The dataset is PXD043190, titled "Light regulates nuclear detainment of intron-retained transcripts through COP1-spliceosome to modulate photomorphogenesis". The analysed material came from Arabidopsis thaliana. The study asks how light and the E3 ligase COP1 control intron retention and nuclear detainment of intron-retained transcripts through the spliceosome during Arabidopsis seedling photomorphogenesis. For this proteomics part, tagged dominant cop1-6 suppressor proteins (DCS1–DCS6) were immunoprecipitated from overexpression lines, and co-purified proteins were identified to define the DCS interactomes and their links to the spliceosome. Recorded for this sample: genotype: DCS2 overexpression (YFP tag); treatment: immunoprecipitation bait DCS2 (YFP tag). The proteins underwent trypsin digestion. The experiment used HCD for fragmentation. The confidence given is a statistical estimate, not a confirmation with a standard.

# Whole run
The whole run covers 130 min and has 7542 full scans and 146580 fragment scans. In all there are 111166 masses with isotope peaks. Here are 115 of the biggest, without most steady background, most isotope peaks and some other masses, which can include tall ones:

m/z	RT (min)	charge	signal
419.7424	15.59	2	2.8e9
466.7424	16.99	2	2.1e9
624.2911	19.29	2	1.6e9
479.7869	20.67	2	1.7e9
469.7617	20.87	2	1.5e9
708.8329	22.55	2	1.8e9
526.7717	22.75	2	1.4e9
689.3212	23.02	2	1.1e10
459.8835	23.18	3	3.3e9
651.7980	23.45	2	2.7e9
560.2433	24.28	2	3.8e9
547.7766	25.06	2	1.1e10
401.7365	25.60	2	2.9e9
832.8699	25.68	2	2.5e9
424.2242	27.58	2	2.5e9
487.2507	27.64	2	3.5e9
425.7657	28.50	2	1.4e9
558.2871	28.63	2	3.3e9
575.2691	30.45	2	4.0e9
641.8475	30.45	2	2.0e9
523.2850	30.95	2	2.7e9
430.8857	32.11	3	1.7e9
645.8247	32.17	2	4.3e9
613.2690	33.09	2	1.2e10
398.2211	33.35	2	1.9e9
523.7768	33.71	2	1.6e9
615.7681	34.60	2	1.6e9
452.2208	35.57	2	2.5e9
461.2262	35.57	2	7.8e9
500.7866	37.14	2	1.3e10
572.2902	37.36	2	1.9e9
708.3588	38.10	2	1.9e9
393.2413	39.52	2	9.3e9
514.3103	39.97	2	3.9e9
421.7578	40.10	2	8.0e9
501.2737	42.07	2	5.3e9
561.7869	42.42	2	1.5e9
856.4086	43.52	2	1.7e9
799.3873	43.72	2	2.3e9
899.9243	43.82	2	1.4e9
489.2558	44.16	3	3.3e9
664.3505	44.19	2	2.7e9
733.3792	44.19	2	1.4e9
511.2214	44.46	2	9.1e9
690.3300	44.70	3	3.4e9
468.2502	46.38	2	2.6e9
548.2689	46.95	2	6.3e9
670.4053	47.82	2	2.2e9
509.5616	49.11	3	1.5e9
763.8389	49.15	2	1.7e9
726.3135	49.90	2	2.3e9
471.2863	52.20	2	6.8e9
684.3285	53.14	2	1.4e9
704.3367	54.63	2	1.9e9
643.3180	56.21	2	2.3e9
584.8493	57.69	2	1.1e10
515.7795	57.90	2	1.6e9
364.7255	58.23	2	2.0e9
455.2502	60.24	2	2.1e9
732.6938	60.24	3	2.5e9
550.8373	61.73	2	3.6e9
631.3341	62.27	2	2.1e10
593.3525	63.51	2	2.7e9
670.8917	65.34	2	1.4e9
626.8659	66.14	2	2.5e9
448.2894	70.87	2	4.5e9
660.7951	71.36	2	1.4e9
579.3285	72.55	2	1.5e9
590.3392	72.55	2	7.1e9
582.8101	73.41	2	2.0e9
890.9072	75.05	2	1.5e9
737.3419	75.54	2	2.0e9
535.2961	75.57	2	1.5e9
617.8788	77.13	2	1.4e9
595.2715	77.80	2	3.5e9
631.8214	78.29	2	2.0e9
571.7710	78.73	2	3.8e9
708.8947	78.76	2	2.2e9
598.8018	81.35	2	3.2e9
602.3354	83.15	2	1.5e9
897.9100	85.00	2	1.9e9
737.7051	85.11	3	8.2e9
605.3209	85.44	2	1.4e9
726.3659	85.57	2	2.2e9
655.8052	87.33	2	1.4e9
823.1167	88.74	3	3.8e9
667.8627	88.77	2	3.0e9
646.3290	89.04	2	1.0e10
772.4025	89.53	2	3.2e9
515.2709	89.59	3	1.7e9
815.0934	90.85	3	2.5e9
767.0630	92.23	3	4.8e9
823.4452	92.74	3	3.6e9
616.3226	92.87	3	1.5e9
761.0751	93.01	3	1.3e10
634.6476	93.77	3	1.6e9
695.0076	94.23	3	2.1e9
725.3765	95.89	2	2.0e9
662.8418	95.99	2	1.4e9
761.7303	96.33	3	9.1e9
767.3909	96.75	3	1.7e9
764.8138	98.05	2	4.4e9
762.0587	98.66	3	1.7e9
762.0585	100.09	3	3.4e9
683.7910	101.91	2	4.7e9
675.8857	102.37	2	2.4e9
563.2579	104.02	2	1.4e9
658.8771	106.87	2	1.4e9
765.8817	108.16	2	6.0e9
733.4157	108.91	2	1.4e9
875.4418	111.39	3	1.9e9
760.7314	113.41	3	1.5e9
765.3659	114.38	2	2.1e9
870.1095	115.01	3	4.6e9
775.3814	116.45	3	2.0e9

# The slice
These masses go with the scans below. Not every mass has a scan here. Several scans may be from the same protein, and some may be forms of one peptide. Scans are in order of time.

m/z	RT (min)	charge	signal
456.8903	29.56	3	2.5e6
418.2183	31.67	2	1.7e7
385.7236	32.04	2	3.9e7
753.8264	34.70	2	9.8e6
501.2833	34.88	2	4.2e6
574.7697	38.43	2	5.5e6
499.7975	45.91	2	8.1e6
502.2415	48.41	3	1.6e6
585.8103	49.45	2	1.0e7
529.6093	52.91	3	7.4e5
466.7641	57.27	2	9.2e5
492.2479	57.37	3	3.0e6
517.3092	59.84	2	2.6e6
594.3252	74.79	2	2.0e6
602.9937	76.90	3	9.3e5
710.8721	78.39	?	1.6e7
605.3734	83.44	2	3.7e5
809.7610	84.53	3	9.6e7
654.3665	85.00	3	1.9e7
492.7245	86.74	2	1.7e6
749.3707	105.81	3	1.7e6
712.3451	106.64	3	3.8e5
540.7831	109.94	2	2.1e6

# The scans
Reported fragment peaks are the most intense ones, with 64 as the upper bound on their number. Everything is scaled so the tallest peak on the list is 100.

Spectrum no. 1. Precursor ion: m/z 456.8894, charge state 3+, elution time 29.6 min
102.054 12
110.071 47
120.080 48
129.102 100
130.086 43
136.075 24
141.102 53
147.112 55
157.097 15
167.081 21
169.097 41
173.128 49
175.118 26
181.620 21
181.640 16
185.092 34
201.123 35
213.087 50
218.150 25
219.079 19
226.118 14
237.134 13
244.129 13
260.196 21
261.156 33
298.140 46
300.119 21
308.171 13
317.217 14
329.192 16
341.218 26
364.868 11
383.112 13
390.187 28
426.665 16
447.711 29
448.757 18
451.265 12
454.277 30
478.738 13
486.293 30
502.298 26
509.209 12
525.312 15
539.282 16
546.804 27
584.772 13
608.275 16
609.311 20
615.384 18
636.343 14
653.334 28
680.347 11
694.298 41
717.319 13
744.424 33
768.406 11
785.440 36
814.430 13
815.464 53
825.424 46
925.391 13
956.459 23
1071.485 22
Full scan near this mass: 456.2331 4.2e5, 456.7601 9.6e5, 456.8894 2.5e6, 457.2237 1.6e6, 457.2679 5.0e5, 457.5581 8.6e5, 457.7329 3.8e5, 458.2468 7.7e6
Interpretation: ISPDMGDQAHVAK
How sure: 0.99
Ions assigned:
* 147.112 = y1
* 218.150 = y2
* 317.217 = y3
* 454.277 = y4
* 525.312 = y5
* 768.406 = y7
* 825.424 = y8
* 956.459 = y9
* 478.738 = y9 2+
* 1071.485 = y10
* 584.772 = y11 2+
* 390.187 = y11 3+
* 201.123 = b2
* 129.102 = y1-H2O
* 130.086 = y1-NH3
* 636.343 = y6-NH3
* 173.128 = a2
* 300.119 = internal-SPD
* 308.171 = internal-AHV
* 110.071 = H immonium

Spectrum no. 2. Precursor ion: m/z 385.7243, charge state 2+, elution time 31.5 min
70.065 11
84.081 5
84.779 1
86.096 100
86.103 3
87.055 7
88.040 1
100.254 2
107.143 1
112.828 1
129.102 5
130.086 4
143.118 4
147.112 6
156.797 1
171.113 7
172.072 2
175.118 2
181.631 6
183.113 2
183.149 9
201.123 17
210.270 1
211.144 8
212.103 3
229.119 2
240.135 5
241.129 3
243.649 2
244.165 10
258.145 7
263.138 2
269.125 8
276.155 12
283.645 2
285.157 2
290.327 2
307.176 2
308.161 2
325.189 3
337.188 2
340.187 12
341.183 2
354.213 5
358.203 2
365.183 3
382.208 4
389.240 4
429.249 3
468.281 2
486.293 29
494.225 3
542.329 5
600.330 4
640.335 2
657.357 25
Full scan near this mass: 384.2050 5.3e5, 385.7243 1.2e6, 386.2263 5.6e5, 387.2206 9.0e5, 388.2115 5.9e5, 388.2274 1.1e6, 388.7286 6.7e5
Interpretation: IGNPLEK
How sure: 0.99
Ions assigned:
* 147.112 = y1
* 276.155 = y2
* 389.240 = y3
* 486.293 = y4
* 243.649 = y4 2+
* 600.330 = y5
* 657.357 = y6
* 171.113 = b2
* 285.157 = b3
* 382.208 = b4
* 129.102 = y1-H2O
* 130.086 = y1-NH3
* 258.145 = y2-H2O
* 468.281 = y4-H2O
* 640.335 = y6-NH3
* 365.183 = b4-NH3
* 143.118 = a2
* 354.213 = a4
* 172.072 = internal-GN
* 183.149 = internal-PL-CO
* 211.144 = internal-PL
* 212.103 = internal-NP
* 269.125 = internal-GNP
* 325.189 = internal-NPL
* 340.187 = internal-PLE
* 70.065 = P immonium
* 84.081 = K-NH3 immonium
* 86.096 = L/I immonium
* 87.055 = N immonium

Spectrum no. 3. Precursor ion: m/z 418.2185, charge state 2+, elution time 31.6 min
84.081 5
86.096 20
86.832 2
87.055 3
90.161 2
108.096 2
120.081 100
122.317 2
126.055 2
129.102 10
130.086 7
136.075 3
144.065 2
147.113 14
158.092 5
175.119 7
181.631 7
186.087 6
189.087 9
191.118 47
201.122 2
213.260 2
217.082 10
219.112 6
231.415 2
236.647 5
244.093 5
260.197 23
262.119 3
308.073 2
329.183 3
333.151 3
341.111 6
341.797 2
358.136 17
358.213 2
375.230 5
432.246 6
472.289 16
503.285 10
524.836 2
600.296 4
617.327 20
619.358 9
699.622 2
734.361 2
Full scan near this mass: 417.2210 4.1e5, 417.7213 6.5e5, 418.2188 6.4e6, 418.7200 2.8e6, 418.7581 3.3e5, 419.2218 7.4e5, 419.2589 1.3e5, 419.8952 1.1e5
Interpretation: AFNAGDIK
How sure: 0.99
Ions assigned:
* 147.113 = y1
* 260.197 = y2
* 375.230 = y3
* 432.246 = y4
* 503.285 = y5
* 617.327 = y6
* 219.112 = b2
* 333.151 = b3
* 129.102 = y1-H2O
* 130.086 = y1-NH3
* 600.296 = y6-NH3
* 191.118 = a2
* 158.092 = internal-NA-CO
* 186.087 = internal-NA
* 244.093 = internal-AGD
* 262.119 = internal-FN
* 358.136 = internal-NAGD
* 84.081 = K-NH3 immonium
* 86.096 = L/I immonium
* 87.055 = N immonium
* 120.081 = F immonium

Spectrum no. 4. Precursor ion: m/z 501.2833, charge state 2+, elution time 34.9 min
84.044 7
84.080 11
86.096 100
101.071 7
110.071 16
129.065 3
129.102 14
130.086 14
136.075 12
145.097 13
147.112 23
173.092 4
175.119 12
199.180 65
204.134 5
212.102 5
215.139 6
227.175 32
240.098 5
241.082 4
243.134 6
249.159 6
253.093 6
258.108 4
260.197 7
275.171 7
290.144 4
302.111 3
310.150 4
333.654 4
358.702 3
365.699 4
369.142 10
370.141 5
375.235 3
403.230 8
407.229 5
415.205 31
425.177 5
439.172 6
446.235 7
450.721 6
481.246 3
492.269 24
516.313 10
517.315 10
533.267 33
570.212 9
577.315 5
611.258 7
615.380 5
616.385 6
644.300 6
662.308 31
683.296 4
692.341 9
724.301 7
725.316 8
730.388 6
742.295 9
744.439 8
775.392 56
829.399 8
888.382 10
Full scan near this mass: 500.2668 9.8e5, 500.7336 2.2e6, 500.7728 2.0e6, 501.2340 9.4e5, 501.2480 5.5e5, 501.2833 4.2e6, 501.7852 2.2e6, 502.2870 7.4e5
Interpretation: LLLESGNAGK
How sure: 0.99
Ions assigned:
* 147.112 = y1
* 204.134 = y2
* 275.171 = y3
* 446.235 = y5
* 533.267 = y6
* 662.308 = y7
* 775.392 = y8
* 227.175 = b2
* 129.102 = y1-H2O
* 130.086 = y1-NH3
* 644.300 = y7-H2O
* 199.180 = a2
* 101.071 = internal-AG-CO
* 129.065 = internal-AG
* 215.139 = internal-LE-CO
* 243.134 = internal-LE
* 84.044 = E-H2O immonium
* 84.080 = K-NH3 immonium
* 86.096 = L/I immonium

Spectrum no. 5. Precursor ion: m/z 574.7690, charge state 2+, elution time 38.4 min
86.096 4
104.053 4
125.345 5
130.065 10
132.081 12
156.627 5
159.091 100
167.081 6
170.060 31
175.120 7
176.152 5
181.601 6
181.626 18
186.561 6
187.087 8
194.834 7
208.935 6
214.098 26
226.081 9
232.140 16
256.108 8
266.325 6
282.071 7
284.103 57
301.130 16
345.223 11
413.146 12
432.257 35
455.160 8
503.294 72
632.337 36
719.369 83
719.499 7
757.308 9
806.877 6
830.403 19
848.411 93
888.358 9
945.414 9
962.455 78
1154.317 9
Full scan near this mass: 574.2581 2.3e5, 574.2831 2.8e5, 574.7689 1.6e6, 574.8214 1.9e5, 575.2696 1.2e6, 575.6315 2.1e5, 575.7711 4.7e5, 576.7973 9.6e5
Interpretation: WNESEASIGR
How sure: 0.99
Ions assigned:
* 175.120 = y1
* 232.140 = y2
* 345.223 = y3
* 432.257 = y4
* 503.294 = y5
* 632.337 = y6
* 719.369 = y7
* 848.411 = y8
* 962.455 = y9
* 301.130 = b2
* 830.403 = y8-H2O
* 284.103 = b2-NH3
* 413.146 = b3-NH3
* 86.096 = L/I immonium
* 159.091 = W immonium

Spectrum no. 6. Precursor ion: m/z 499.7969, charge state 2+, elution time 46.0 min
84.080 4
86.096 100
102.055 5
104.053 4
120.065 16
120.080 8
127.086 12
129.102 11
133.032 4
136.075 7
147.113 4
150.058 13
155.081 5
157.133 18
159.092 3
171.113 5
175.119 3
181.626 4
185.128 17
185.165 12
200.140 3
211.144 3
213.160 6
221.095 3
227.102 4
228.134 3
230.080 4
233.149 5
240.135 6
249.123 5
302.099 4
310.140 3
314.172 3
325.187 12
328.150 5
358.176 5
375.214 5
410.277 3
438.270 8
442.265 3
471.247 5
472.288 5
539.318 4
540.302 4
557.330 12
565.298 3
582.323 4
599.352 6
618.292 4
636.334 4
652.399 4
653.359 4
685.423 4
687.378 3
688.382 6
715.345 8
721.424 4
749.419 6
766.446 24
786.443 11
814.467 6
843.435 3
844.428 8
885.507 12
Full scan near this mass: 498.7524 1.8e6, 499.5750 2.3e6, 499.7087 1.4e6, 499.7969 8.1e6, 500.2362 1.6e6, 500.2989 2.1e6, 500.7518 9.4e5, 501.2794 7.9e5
Interpretation: IAEKPLNLT
How sure: 0.99
Ions assigned:
* 120.065 = y1
* 233.149 = y2
* 557.330 = y5
* 685.423 = y6
* 814.467 = y7
* 885.507 = y8
* 185.128 = b2
* 314.172 = b3
* 442.265 = b4
* 539.318 = b5
* 652.399 = b6
* 766.446 = b7
* 102.055 = y1-H2O
* 540.302 = y5-NH3
* 749.419 = b7-NH3
* 375.214 = b7-NH3 2+
* 157.133 = a2
* 200.140 = internal-LN-CO
* 211.144 = internal-PL
* 228.134 = internal-LN
* 325.187 = internal-PLN
* 438.270 = internal-PLNL
* 84.080 = K-NH3 immonium
* 86.096 = L/I immonium

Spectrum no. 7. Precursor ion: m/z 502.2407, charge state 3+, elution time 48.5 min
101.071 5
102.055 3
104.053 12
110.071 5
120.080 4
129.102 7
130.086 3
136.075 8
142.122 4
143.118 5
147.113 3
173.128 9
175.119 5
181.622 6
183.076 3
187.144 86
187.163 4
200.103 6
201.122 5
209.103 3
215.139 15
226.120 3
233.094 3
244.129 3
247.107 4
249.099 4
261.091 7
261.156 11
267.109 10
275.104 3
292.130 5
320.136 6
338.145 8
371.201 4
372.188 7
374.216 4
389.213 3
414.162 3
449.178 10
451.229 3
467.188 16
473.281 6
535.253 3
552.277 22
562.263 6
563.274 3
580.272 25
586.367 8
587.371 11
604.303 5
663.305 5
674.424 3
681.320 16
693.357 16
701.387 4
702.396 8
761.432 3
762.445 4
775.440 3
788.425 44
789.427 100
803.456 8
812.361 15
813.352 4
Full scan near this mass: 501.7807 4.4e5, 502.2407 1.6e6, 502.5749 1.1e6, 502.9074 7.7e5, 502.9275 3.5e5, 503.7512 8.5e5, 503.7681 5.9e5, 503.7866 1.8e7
Interpretation: EHAELLMEYQNK
How sure: 0.99
Ions assigned:
* 147.113 = y1
* 261.156 = y2
* 389.213 = y3
* 552.277 = y4
* 681.320 = y5
* 812.361 = y6
* 267.109 = b2
* 338.145 = b3
* 467.188 = b4
* 580.272 = b5
* 693.357 = b6
* 129.102 = y1-H2O
* 130.086 = y1-NH3
* 244.129 = y2-NH3
* 371.201 = y3-H2O
* 372.188 = y3-NH3
* 535.253 = y4-NH3
* 663.305 = y5-H2O
* 249.099 = b2-H2O
* 320.136 = b3-H2O
* 449.178 = b4-H2O
* 562.263 = b5-H2O
* 102.055 = a1
* 451.229 = internal-HAEL
* 101.071 = Q immonium
* 104.053 = M immonium
* 110.071 = H immonium
* 136.075 = Y immonium

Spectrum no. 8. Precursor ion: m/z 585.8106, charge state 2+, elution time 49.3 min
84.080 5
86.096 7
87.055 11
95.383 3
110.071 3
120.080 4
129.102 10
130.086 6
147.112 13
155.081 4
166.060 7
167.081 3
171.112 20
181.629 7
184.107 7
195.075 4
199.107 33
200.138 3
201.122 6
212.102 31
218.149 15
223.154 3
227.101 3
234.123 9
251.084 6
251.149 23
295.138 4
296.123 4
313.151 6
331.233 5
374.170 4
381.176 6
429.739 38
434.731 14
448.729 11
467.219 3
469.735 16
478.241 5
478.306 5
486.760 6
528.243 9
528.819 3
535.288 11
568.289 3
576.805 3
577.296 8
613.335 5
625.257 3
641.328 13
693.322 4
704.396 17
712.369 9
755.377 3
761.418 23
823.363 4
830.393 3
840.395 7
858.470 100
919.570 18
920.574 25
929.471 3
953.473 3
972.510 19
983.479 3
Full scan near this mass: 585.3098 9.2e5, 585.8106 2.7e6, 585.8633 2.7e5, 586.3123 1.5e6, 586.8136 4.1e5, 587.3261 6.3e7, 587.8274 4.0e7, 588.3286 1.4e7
Interpretation: TPNPGPEFIAK
How sure: 0.99
Ions assigned:
* 147.112 = y1
* 218.149 = y2
* 331.233 = y3
* 478.306 = y4
* 704.396 = y6
* 761.418 = y7
* 858.470 = y8
* 429.739 = y8 2+
* 972.510 = y9
* 486.760 = y9 2+
* 535.288 = y10 2+
* 199.107 = b2
* 313.151 = b3
* 467.219 = b5
* 693.322 = b7
* 840.395 = b8
* 953.473 = b9
* 129.102 = y1-H2O
* 130.086 = y1-NH3
* 200.138 = y2-H2O
* 201.122 = y2-NH3
* 478.241 = y9-NH3 2+
* 295.138 = b3-H2O
* 296.123 = b3-NH3
* 823.363 = b8-NH3
* 171.112 = a2
* 576.805 = parent-H2O 2+
* 577.296 = parent-NH3 2+
* 155.081 = internal-PG
* 184.107 = internal-PN-CO
* 212.102 = internal-PN
* 227.101 = internal-PE
* 374.170 = internal-PEF
* 381.176 = internal-PGPE
* 528.243 = internal-PGPEF
* 641.328 = internal-PGPEFI
* 84.080 = K-NH3 immonium
* 86.096 = L/I immonium
* 87.055 = N immonium
* 120.080 = F immonium

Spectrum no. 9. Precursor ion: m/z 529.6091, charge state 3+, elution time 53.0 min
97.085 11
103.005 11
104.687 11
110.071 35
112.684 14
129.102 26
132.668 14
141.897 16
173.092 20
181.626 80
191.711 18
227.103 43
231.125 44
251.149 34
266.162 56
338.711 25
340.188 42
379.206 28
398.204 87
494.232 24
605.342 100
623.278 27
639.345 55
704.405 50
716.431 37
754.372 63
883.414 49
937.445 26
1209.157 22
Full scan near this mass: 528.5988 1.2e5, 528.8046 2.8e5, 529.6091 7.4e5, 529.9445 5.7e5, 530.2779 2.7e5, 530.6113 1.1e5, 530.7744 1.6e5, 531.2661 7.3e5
Interpretation: KHPELVEDGAIHIE
How sure: 0.90
Ions assigned:
* 398.204 = y3
* 639.345 = y6
* 754.372 = y7
* 883.414 = y8
* 266.162 = b2
* 605.342 = b5
* 704.405 = b6
* 227.103 = internal-PE
* 251.149 = internal-IH
* 340.188 = internal-PEL
* 379.206 = internal-GAIH
* 110.071 = H immonium

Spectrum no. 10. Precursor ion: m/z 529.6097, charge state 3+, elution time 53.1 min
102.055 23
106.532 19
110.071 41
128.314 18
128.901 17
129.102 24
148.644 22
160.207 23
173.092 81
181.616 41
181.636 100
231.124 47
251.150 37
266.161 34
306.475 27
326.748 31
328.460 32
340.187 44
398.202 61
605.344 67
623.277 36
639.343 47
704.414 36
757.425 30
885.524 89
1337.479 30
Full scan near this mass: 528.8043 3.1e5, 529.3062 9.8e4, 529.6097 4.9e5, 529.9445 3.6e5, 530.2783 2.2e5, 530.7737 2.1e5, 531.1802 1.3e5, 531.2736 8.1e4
Same precursor as scan 9 and at about the same time. The peaks in common include that scan's b2, b5, b6, y3 and y6.
Interpretation: KHPELVEDGAIHIE
How sure: 0.90
Ions assigned:
* 398.202 = y3
* 639.343 = y6
* 266.161 = b2
* 605.344 = b5
* 704.414 = b6
* 340.187 = internal-PEL
* 102.055 = E immonium
* 110.071 = H immonium

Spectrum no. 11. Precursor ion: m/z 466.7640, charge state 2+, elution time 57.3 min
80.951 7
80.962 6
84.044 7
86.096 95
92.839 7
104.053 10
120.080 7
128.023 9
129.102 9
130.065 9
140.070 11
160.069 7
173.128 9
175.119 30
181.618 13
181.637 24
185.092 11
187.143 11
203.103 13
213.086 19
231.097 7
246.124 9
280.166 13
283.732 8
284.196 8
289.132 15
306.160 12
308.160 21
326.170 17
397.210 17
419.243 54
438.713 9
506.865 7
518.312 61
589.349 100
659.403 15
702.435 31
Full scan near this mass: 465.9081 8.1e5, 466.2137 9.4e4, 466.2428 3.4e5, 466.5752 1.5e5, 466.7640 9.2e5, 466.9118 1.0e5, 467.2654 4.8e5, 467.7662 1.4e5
Interpretation: ETIAVIMR
How sure: 0.99
Ions assigned:
* 175.119 = y1
* 306.160 = y2
* 419.243 = y3
* 518.312 = y4
* 589.349 = y5
* 702.435 = y6
* 231.097 = b2
* 289.132 = y2-NH3
* 213.086 = b2-H2O
* 326.170 = b3-H2O
* 397.210 = b4-H2O
* 203.103 = a2
* 284.196 = internal-IAV
* 84.044 = E-H2O immonium
* 86.096 = L/I immonium
* 104.053 = M immonium

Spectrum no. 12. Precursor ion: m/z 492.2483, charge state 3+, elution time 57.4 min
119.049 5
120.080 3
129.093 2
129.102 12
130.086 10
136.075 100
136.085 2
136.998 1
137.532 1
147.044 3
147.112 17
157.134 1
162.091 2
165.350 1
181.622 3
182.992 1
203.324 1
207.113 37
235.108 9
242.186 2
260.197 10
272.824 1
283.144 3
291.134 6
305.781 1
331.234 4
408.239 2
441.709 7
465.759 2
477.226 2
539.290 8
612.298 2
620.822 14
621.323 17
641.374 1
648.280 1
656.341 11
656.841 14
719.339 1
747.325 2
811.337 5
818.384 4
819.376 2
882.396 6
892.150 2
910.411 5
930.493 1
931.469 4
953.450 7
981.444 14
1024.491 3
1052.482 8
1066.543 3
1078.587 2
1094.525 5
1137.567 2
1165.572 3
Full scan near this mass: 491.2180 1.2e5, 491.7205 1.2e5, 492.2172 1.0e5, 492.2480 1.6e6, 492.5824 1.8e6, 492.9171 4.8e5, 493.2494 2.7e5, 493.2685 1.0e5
Interpretation: YAYFDRDNVALK
How sure: 0.99
Ions assigned:
* 147.112 = y1
* 260.197 = y2
* 331.234 = y3
* 408.239 = y7 2+
* 930.493 = y8
* 465.759 = y8 2+
* 539.290 = y9 2+
* 620.822 = y10 2+
* 656.341 = y11 2+
* 235.108 = b2
* 129.102 = y1-H2O
* 130.086 = y1-NH3
* 242.186 = y2-H2O
* 641.374 = y6-H2O
* 612.298 = y10-NH3 2+
* 207.113 = a2
* 120.080 = F immonium
* 136.075 = Y immonium
* 621.323 = y10 2+ 13C
* 656.841 = y11 2+ 13C

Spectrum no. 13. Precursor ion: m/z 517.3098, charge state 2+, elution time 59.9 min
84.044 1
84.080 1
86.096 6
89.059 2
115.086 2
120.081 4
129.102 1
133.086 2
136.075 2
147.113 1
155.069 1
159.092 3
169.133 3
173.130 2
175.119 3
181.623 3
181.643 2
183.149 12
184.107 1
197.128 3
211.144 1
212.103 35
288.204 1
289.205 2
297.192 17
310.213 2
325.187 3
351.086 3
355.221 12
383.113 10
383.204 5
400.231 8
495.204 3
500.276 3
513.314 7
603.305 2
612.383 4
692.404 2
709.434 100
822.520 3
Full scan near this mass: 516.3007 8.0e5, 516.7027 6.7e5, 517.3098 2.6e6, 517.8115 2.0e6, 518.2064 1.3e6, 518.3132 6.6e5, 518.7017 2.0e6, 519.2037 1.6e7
Interpretation: GGPLPVLPQR
How sure: 0.99
Ions assigned:
* 175.119 = y1
* 400.231 = y3
* 513.314 = y4
* 612.383 = y5
* 709.434 = y6
* 355.221 = y6 2+
* 822.520 = y7
* 212.103 = b3
* 325.187 = b4
* 383.204 = y3-NH3
* 692.404 = y6-NH3
* 184.107 = a3
* 297.192 = a4
* 169.133 = internal-PV-CO
* 183.149 = internal-PL-CO
* 197.128 = internal-PV
* 211.144 = internal-PL
* 310.213 = internal-LPV
* 84.044 = Q-NH3 immonium
* 86.096 = L/I immonium

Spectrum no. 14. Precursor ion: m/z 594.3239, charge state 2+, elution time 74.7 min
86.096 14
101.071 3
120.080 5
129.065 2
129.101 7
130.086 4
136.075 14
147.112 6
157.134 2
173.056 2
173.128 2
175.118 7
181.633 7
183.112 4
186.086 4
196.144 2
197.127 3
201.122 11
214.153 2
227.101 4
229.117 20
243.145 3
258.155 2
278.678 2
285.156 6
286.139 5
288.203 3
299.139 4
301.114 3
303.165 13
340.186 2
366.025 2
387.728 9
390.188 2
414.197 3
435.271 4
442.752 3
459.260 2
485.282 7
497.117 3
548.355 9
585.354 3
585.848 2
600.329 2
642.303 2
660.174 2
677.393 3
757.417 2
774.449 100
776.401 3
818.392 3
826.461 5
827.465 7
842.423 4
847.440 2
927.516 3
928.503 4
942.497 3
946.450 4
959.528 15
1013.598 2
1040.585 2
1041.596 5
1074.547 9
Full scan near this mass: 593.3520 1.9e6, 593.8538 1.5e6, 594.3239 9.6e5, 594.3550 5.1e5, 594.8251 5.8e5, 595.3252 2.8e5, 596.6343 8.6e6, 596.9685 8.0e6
Interpretation: LDGQPELFIR
How sure: 0.99
Ions assigned:
* 175.118 = y1
* 288.203 = y2
* 435.271 = y3
* 548.355 = y4
* 677.393 = y5
* 774.449 = y6
* 387.728 = y6 2+
* 959.528 = y8
* 1074.547 = y9
* 229.117 = b2
* 286.139 = b3
* 414.197 = b4
* 757.417 = y6-NH3
* 442.752 = y7-H2O 2+
* 942.497 = y8-NH3
* 201.122 = a2
* 173.056 = internal-DG
* 186.086 = internal-GQ
* 227.101 = internal-PE
* 301.114 = internal-DGQ
* 340.186 = internal-PEL
* 86.096 = L/I immonium
* 101.071 = Q immonium
* 120.080 = F immonium

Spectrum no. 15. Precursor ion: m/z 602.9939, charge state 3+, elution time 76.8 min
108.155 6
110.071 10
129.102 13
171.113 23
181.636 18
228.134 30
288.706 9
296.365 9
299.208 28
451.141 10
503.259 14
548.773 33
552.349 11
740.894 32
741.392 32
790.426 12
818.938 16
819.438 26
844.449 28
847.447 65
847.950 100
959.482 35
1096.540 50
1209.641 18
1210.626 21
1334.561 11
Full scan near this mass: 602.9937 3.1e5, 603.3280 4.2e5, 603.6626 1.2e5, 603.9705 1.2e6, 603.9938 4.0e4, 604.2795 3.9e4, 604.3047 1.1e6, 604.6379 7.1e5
Interpretation: IGGVGLTIHDELVAQER
How sure: 0.99
Ions assigned:
* 503.259 = y4
* 844.449 = y7
* 959.482 = y8
* 1096.540 = y9
* 548.773 = y9 2+
* 740.894 = y13 2+
* 790.426 = y14 2+
* 818.938 = y15 2+
* 847.447 = y16 2+
* 171.113 = b2
* 228.134 = b3
* 110.071 = H immonium
* 741.392 = y13 2+ 13C
* 819.438 = y15 2+ 13C
* 847.950 = y16 2+ 13C

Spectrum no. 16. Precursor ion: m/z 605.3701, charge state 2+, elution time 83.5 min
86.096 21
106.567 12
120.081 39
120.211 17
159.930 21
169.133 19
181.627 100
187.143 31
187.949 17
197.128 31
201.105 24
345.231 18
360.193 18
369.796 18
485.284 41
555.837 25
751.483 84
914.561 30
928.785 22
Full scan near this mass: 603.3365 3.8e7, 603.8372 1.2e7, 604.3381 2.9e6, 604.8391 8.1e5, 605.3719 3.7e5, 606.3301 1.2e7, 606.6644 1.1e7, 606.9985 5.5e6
Interpretation: VPVYPIGPIVR
How sure: 0.90
Ions assigned:
* 751.483 = y7
* 914.561 = y8
* 555.837 = y10 2+
* 197.128 = b2
* 169.133 = a2
* 360.193 = internal-PVY
* 86.096 = L/I immonium

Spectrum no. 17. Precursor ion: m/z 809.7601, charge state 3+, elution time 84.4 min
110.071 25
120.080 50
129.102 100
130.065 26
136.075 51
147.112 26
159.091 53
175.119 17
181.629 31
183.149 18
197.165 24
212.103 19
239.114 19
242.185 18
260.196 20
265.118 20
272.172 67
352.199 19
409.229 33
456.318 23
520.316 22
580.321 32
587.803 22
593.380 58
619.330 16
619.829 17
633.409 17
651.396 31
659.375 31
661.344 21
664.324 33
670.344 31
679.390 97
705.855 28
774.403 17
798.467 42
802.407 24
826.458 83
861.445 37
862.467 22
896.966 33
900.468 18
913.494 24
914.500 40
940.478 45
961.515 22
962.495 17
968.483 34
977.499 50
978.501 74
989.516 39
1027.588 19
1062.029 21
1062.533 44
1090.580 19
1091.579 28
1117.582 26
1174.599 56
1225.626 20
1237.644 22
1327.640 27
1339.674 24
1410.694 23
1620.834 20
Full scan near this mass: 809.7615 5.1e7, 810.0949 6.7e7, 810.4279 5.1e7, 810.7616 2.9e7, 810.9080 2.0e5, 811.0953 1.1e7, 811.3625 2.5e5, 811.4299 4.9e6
Interpretation: not identified

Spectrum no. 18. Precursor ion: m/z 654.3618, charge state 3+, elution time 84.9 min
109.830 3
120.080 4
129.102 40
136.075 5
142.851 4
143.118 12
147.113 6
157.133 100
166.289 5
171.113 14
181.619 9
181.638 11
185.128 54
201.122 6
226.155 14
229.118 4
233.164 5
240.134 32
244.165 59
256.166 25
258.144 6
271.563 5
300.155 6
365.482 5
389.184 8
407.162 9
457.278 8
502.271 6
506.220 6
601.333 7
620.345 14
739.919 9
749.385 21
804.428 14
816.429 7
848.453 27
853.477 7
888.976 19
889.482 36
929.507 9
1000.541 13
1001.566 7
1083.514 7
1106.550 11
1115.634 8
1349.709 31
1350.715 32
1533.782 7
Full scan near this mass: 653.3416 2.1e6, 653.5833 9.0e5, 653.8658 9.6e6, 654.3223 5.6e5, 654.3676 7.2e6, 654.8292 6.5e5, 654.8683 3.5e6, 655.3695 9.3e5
Interpretation: ALAVEKPGSFIVEYNVPK
How sure: 0.99
Ions assigned:
* 147.113 = y1
* 244.165 = y2
* 457.278 = y4
* 620.345 = y5
* 749.385 = y6
* 848.453 = y7
* 1349.709 = y12
* 888.976 = y16 2+
* 185.128 = b2
* 256.166 = b3
* 853.477 = b9
* 1000.541 = b10
* 129.102 = y1-H2O
* 226.155 = y2-H2O
* 157.133 = a2
* 143.118 = internal-AV-CO
* 171.113 = internal-AV
* 201.122 = internal-VE-CO
* 229.118 = internal-VE
* 240.134 = internal-EK-H2O
* 258.144 = internal-EK
* 300.155 = internal-AVE
* 389.184 = internal-PGSF
* 601.333 = internal-PGSFIV
* 120.080 = F immonium
* 136.075 = Y immonium
* 889.482 = y16 2+ 13C
* 1350.715 = y12 13C

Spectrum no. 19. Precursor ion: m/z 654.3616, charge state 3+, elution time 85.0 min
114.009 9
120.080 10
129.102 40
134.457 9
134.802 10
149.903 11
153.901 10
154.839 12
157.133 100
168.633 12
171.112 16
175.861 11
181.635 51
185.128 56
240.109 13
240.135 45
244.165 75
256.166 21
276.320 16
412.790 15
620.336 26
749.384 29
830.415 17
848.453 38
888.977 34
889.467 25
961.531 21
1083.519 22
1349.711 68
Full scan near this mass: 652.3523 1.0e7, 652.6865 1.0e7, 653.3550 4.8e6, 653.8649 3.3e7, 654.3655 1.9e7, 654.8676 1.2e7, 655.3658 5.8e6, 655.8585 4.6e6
The same precursor as scan 18 and at about the same time. Shared peaks include that scan's b2, b3, y2, y5, y6, y7, y12 and y16 2+.
Interpretation: ALAVEKPGSFIVEYNVPK
How sure: 0.90
Ions assigned:
* 244.165 = y2
* 620.336 = y5
* 749.384 = y6
* 848.453 = y7
* 961.531 = y8
* 1349.711 = y12
* 888.977 = y16 2+
* 185.128 = b2
* 256.166 = b3
* 129.102 = y1-H2O
* 157.133 = a2
* 171.112 = internal-AV
* 120.080 = F immonium

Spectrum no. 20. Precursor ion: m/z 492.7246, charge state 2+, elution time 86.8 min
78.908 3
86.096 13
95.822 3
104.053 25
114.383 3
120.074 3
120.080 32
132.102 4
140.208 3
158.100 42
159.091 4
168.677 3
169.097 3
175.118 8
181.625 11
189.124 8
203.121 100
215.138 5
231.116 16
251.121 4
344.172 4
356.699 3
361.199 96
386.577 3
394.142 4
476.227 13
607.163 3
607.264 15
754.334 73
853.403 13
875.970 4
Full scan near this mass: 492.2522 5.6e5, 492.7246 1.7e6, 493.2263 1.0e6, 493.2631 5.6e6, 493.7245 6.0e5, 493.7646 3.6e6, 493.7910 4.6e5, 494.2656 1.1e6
Interpretation: MVFMDWR
How sure: 0.99
Ions assigned:
* 175.118 = y1
* 361.199 = y2
* 476.227 = y3
* 607.264 = y4
* 754.334 = y5
* 853.403 = y6
* 231.116 = b2
* 344.172 = y2-NH3
* 203.121 = a2
* 394.142 = internal-FMD
* 104.053 = M immonium
* 120.080 = F immonium
* 159.091 = W immonium

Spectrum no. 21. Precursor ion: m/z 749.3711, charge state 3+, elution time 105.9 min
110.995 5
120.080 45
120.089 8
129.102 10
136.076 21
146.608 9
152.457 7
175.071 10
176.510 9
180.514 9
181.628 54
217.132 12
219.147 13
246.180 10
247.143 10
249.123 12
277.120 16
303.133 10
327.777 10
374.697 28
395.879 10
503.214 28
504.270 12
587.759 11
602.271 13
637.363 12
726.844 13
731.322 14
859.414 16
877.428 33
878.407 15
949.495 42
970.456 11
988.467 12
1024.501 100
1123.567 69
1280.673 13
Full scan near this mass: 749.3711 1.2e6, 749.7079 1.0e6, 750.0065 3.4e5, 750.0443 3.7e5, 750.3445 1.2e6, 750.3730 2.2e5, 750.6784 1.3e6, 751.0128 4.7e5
Interpretation: SSTTTTSTLSGVVFEPFEEVK
How sure: 0.90
Ions assigned:
* 246.180 = y2
* 504.270 = y4
* 374.697 = y6 2+
* 877.428 = y7
* 1024.501 = y8
* 175.071 = b2
* 129.102 = y1-H2O
* 859.414 = y7-H2O
* 219.147 = internal-VF-CO
* 247.143 = internal-VF
* 249.123 = internal-FE-CO
* 277.120 = internal-FE
* 503.214 = internal-EPFE
* 120.080 = F immonium

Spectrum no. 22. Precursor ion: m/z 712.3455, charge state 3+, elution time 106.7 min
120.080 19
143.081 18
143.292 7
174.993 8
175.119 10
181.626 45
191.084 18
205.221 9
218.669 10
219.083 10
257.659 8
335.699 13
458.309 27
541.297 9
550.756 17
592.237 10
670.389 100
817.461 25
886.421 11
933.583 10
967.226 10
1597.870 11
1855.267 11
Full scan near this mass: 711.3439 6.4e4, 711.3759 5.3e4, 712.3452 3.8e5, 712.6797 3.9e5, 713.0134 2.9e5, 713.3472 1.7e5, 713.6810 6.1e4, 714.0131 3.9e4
Interpretation: SMPGMEQTLTNQFPDLGLR
How sure: 0.90
Ions assigned:
* 175.119 = y1
* 458.309 = y4
* 670.389 = y6
* 335.699 = y6 2+
* 817.461 = y7
* 219.083 = b2
* 191.084 = a2
* 120.080 = F immonium

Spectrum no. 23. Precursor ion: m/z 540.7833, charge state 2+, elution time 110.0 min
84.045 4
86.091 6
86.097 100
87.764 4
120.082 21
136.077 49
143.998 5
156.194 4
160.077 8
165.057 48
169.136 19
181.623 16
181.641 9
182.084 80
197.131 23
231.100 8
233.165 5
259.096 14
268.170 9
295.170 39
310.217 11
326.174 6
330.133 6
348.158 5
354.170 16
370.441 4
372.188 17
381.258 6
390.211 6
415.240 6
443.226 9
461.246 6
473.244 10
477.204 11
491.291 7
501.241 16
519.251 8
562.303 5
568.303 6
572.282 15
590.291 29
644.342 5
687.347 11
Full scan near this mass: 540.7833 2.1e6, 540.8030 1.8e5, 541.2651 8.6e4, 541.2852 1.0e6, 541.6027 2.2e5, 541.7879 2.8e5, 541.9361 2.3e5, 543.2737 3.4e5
Interpretation: EELFAPVLY
How sure: 0.99
Ions assigned:
* 182.084 = y1
* 295.170 = y2
* 491.291 = y4
* 259.096 = b2
* 519.251 = b4
* 590.291 = b5
* 687.347 = b6
* 354.170 = b3-H2O
* 501.241 = b4-H2O
* 572.282 = b5-H2O
* 231.100 = a2
* 169.136 = internal-PV-CO
* 197.131 = internal-PV
* 268.170 = internal-APV
* 310.217 = internal-PVL
* 381.258 = internal-APVL
* 390.211 = internal-ELF
* 415.240 = internal-FAPV
* 461.246 = internal-ELFA
* 84.045 = E-H2O immonium
* 86.097 = L/I immonium
* 120.082 = F immonium
* 136.077 = Y immonium

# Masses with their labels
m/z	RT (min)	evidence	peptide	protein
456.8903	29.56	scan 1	ISPDMGDQAHVAK	SYP61
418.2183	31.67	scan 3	AFNAGDIK	OEP24B
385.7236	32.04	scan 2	IGNPLEK	ALDH7B4
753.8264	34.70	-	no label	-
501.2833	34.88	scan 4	LLLESGNAGK	GRV2
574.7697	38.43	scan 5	WNESEASIGR	GRV2
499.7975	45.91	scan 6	IAEKPLNLT	OEP24B (or a close relative)
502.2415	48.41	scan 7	EHAELLMEYQNK	FER3
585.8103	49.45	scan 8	TPNPGPEFIAK	CHL
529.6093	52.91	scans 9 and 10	KHPELVEDGAIHIE	HEMC
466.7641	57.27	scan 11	ETIAVIMR	GRV2
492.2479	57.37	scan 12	YAYFDRDNVALK	FER3
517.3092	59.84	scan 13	GGPLPVLPQR	LCY1
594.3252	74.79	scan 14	LDGQPELFIR	HSP90-1
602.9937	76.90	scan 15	IGGVGLTIHDELVAQER	SYP61
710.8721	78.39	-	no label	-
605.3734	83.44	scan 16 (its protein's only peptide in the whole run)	VPVYPIGPIVR	UGT72D1 (rests on one peptide)
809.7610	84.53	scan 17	no label	-
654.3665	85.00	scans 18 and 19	ALAVEKPGSFIVEYNVPK	OEP24B
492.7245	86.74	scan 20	MVFMDWR	LCY1
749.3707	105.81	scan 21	SSTTTTSTLSGVVFEPFEEVK	FER3
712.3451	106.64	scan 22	SMPGMEQTLTNQFPDLGLR	CHL
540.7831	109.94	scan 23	EELFAPVLY	ALDH7B4

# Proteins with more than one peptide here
- Scans 1 and 15: 2 peptides of Syntaxin-61 (SYP61, Q946Y7). These scans cover residues 32-44 and 173-189 of its 245 residues.
- Scans 2 and 23: 2 peptides of Aldehyde dehydrogenase family 7 member B4 (ALDH7B4, Q9SYG7). These scans cover residues 329-335 and 395-403 of its 508 residues.
- Scans 3, 6, 18 and 19: 3 peptides of Outer envelope pore protein 24B, chloroplastic (OEP24B, Q8H0Y1). These scans cover residues 23-30, 50-67 and 80-88 of its 213 residues. 1 of the peptides could also come from a close relative.
- Scans 4, 5 and 11: 3 peptides of DnaJ homolog subfamily C GRV2 (GRV2, F4IVL6). These scans cover residues 661-668, 994-1003 and 2469-2478 of its 2554 residues.
- Scans 7, 12 and 21: 3 peptides of Ferritin-3, chloroplastic (FER3, Q9LYN2). These scans cover residues 52-72, 117-128 and 143-154 of its 259 residues.
- Scans 8 and 22: 2 peptides of Chloroplastic lipocalin (CHL, Q9STS7). These scans cover residues 267-277 and 311-329 of its 353 residues.
- Scans 13 and 20: 2 peptides of Lycopene beta cyclase, chloroplastic (LCY1, Q38933). These scans cover residues 256-262 and 340-349 of its 501 residues.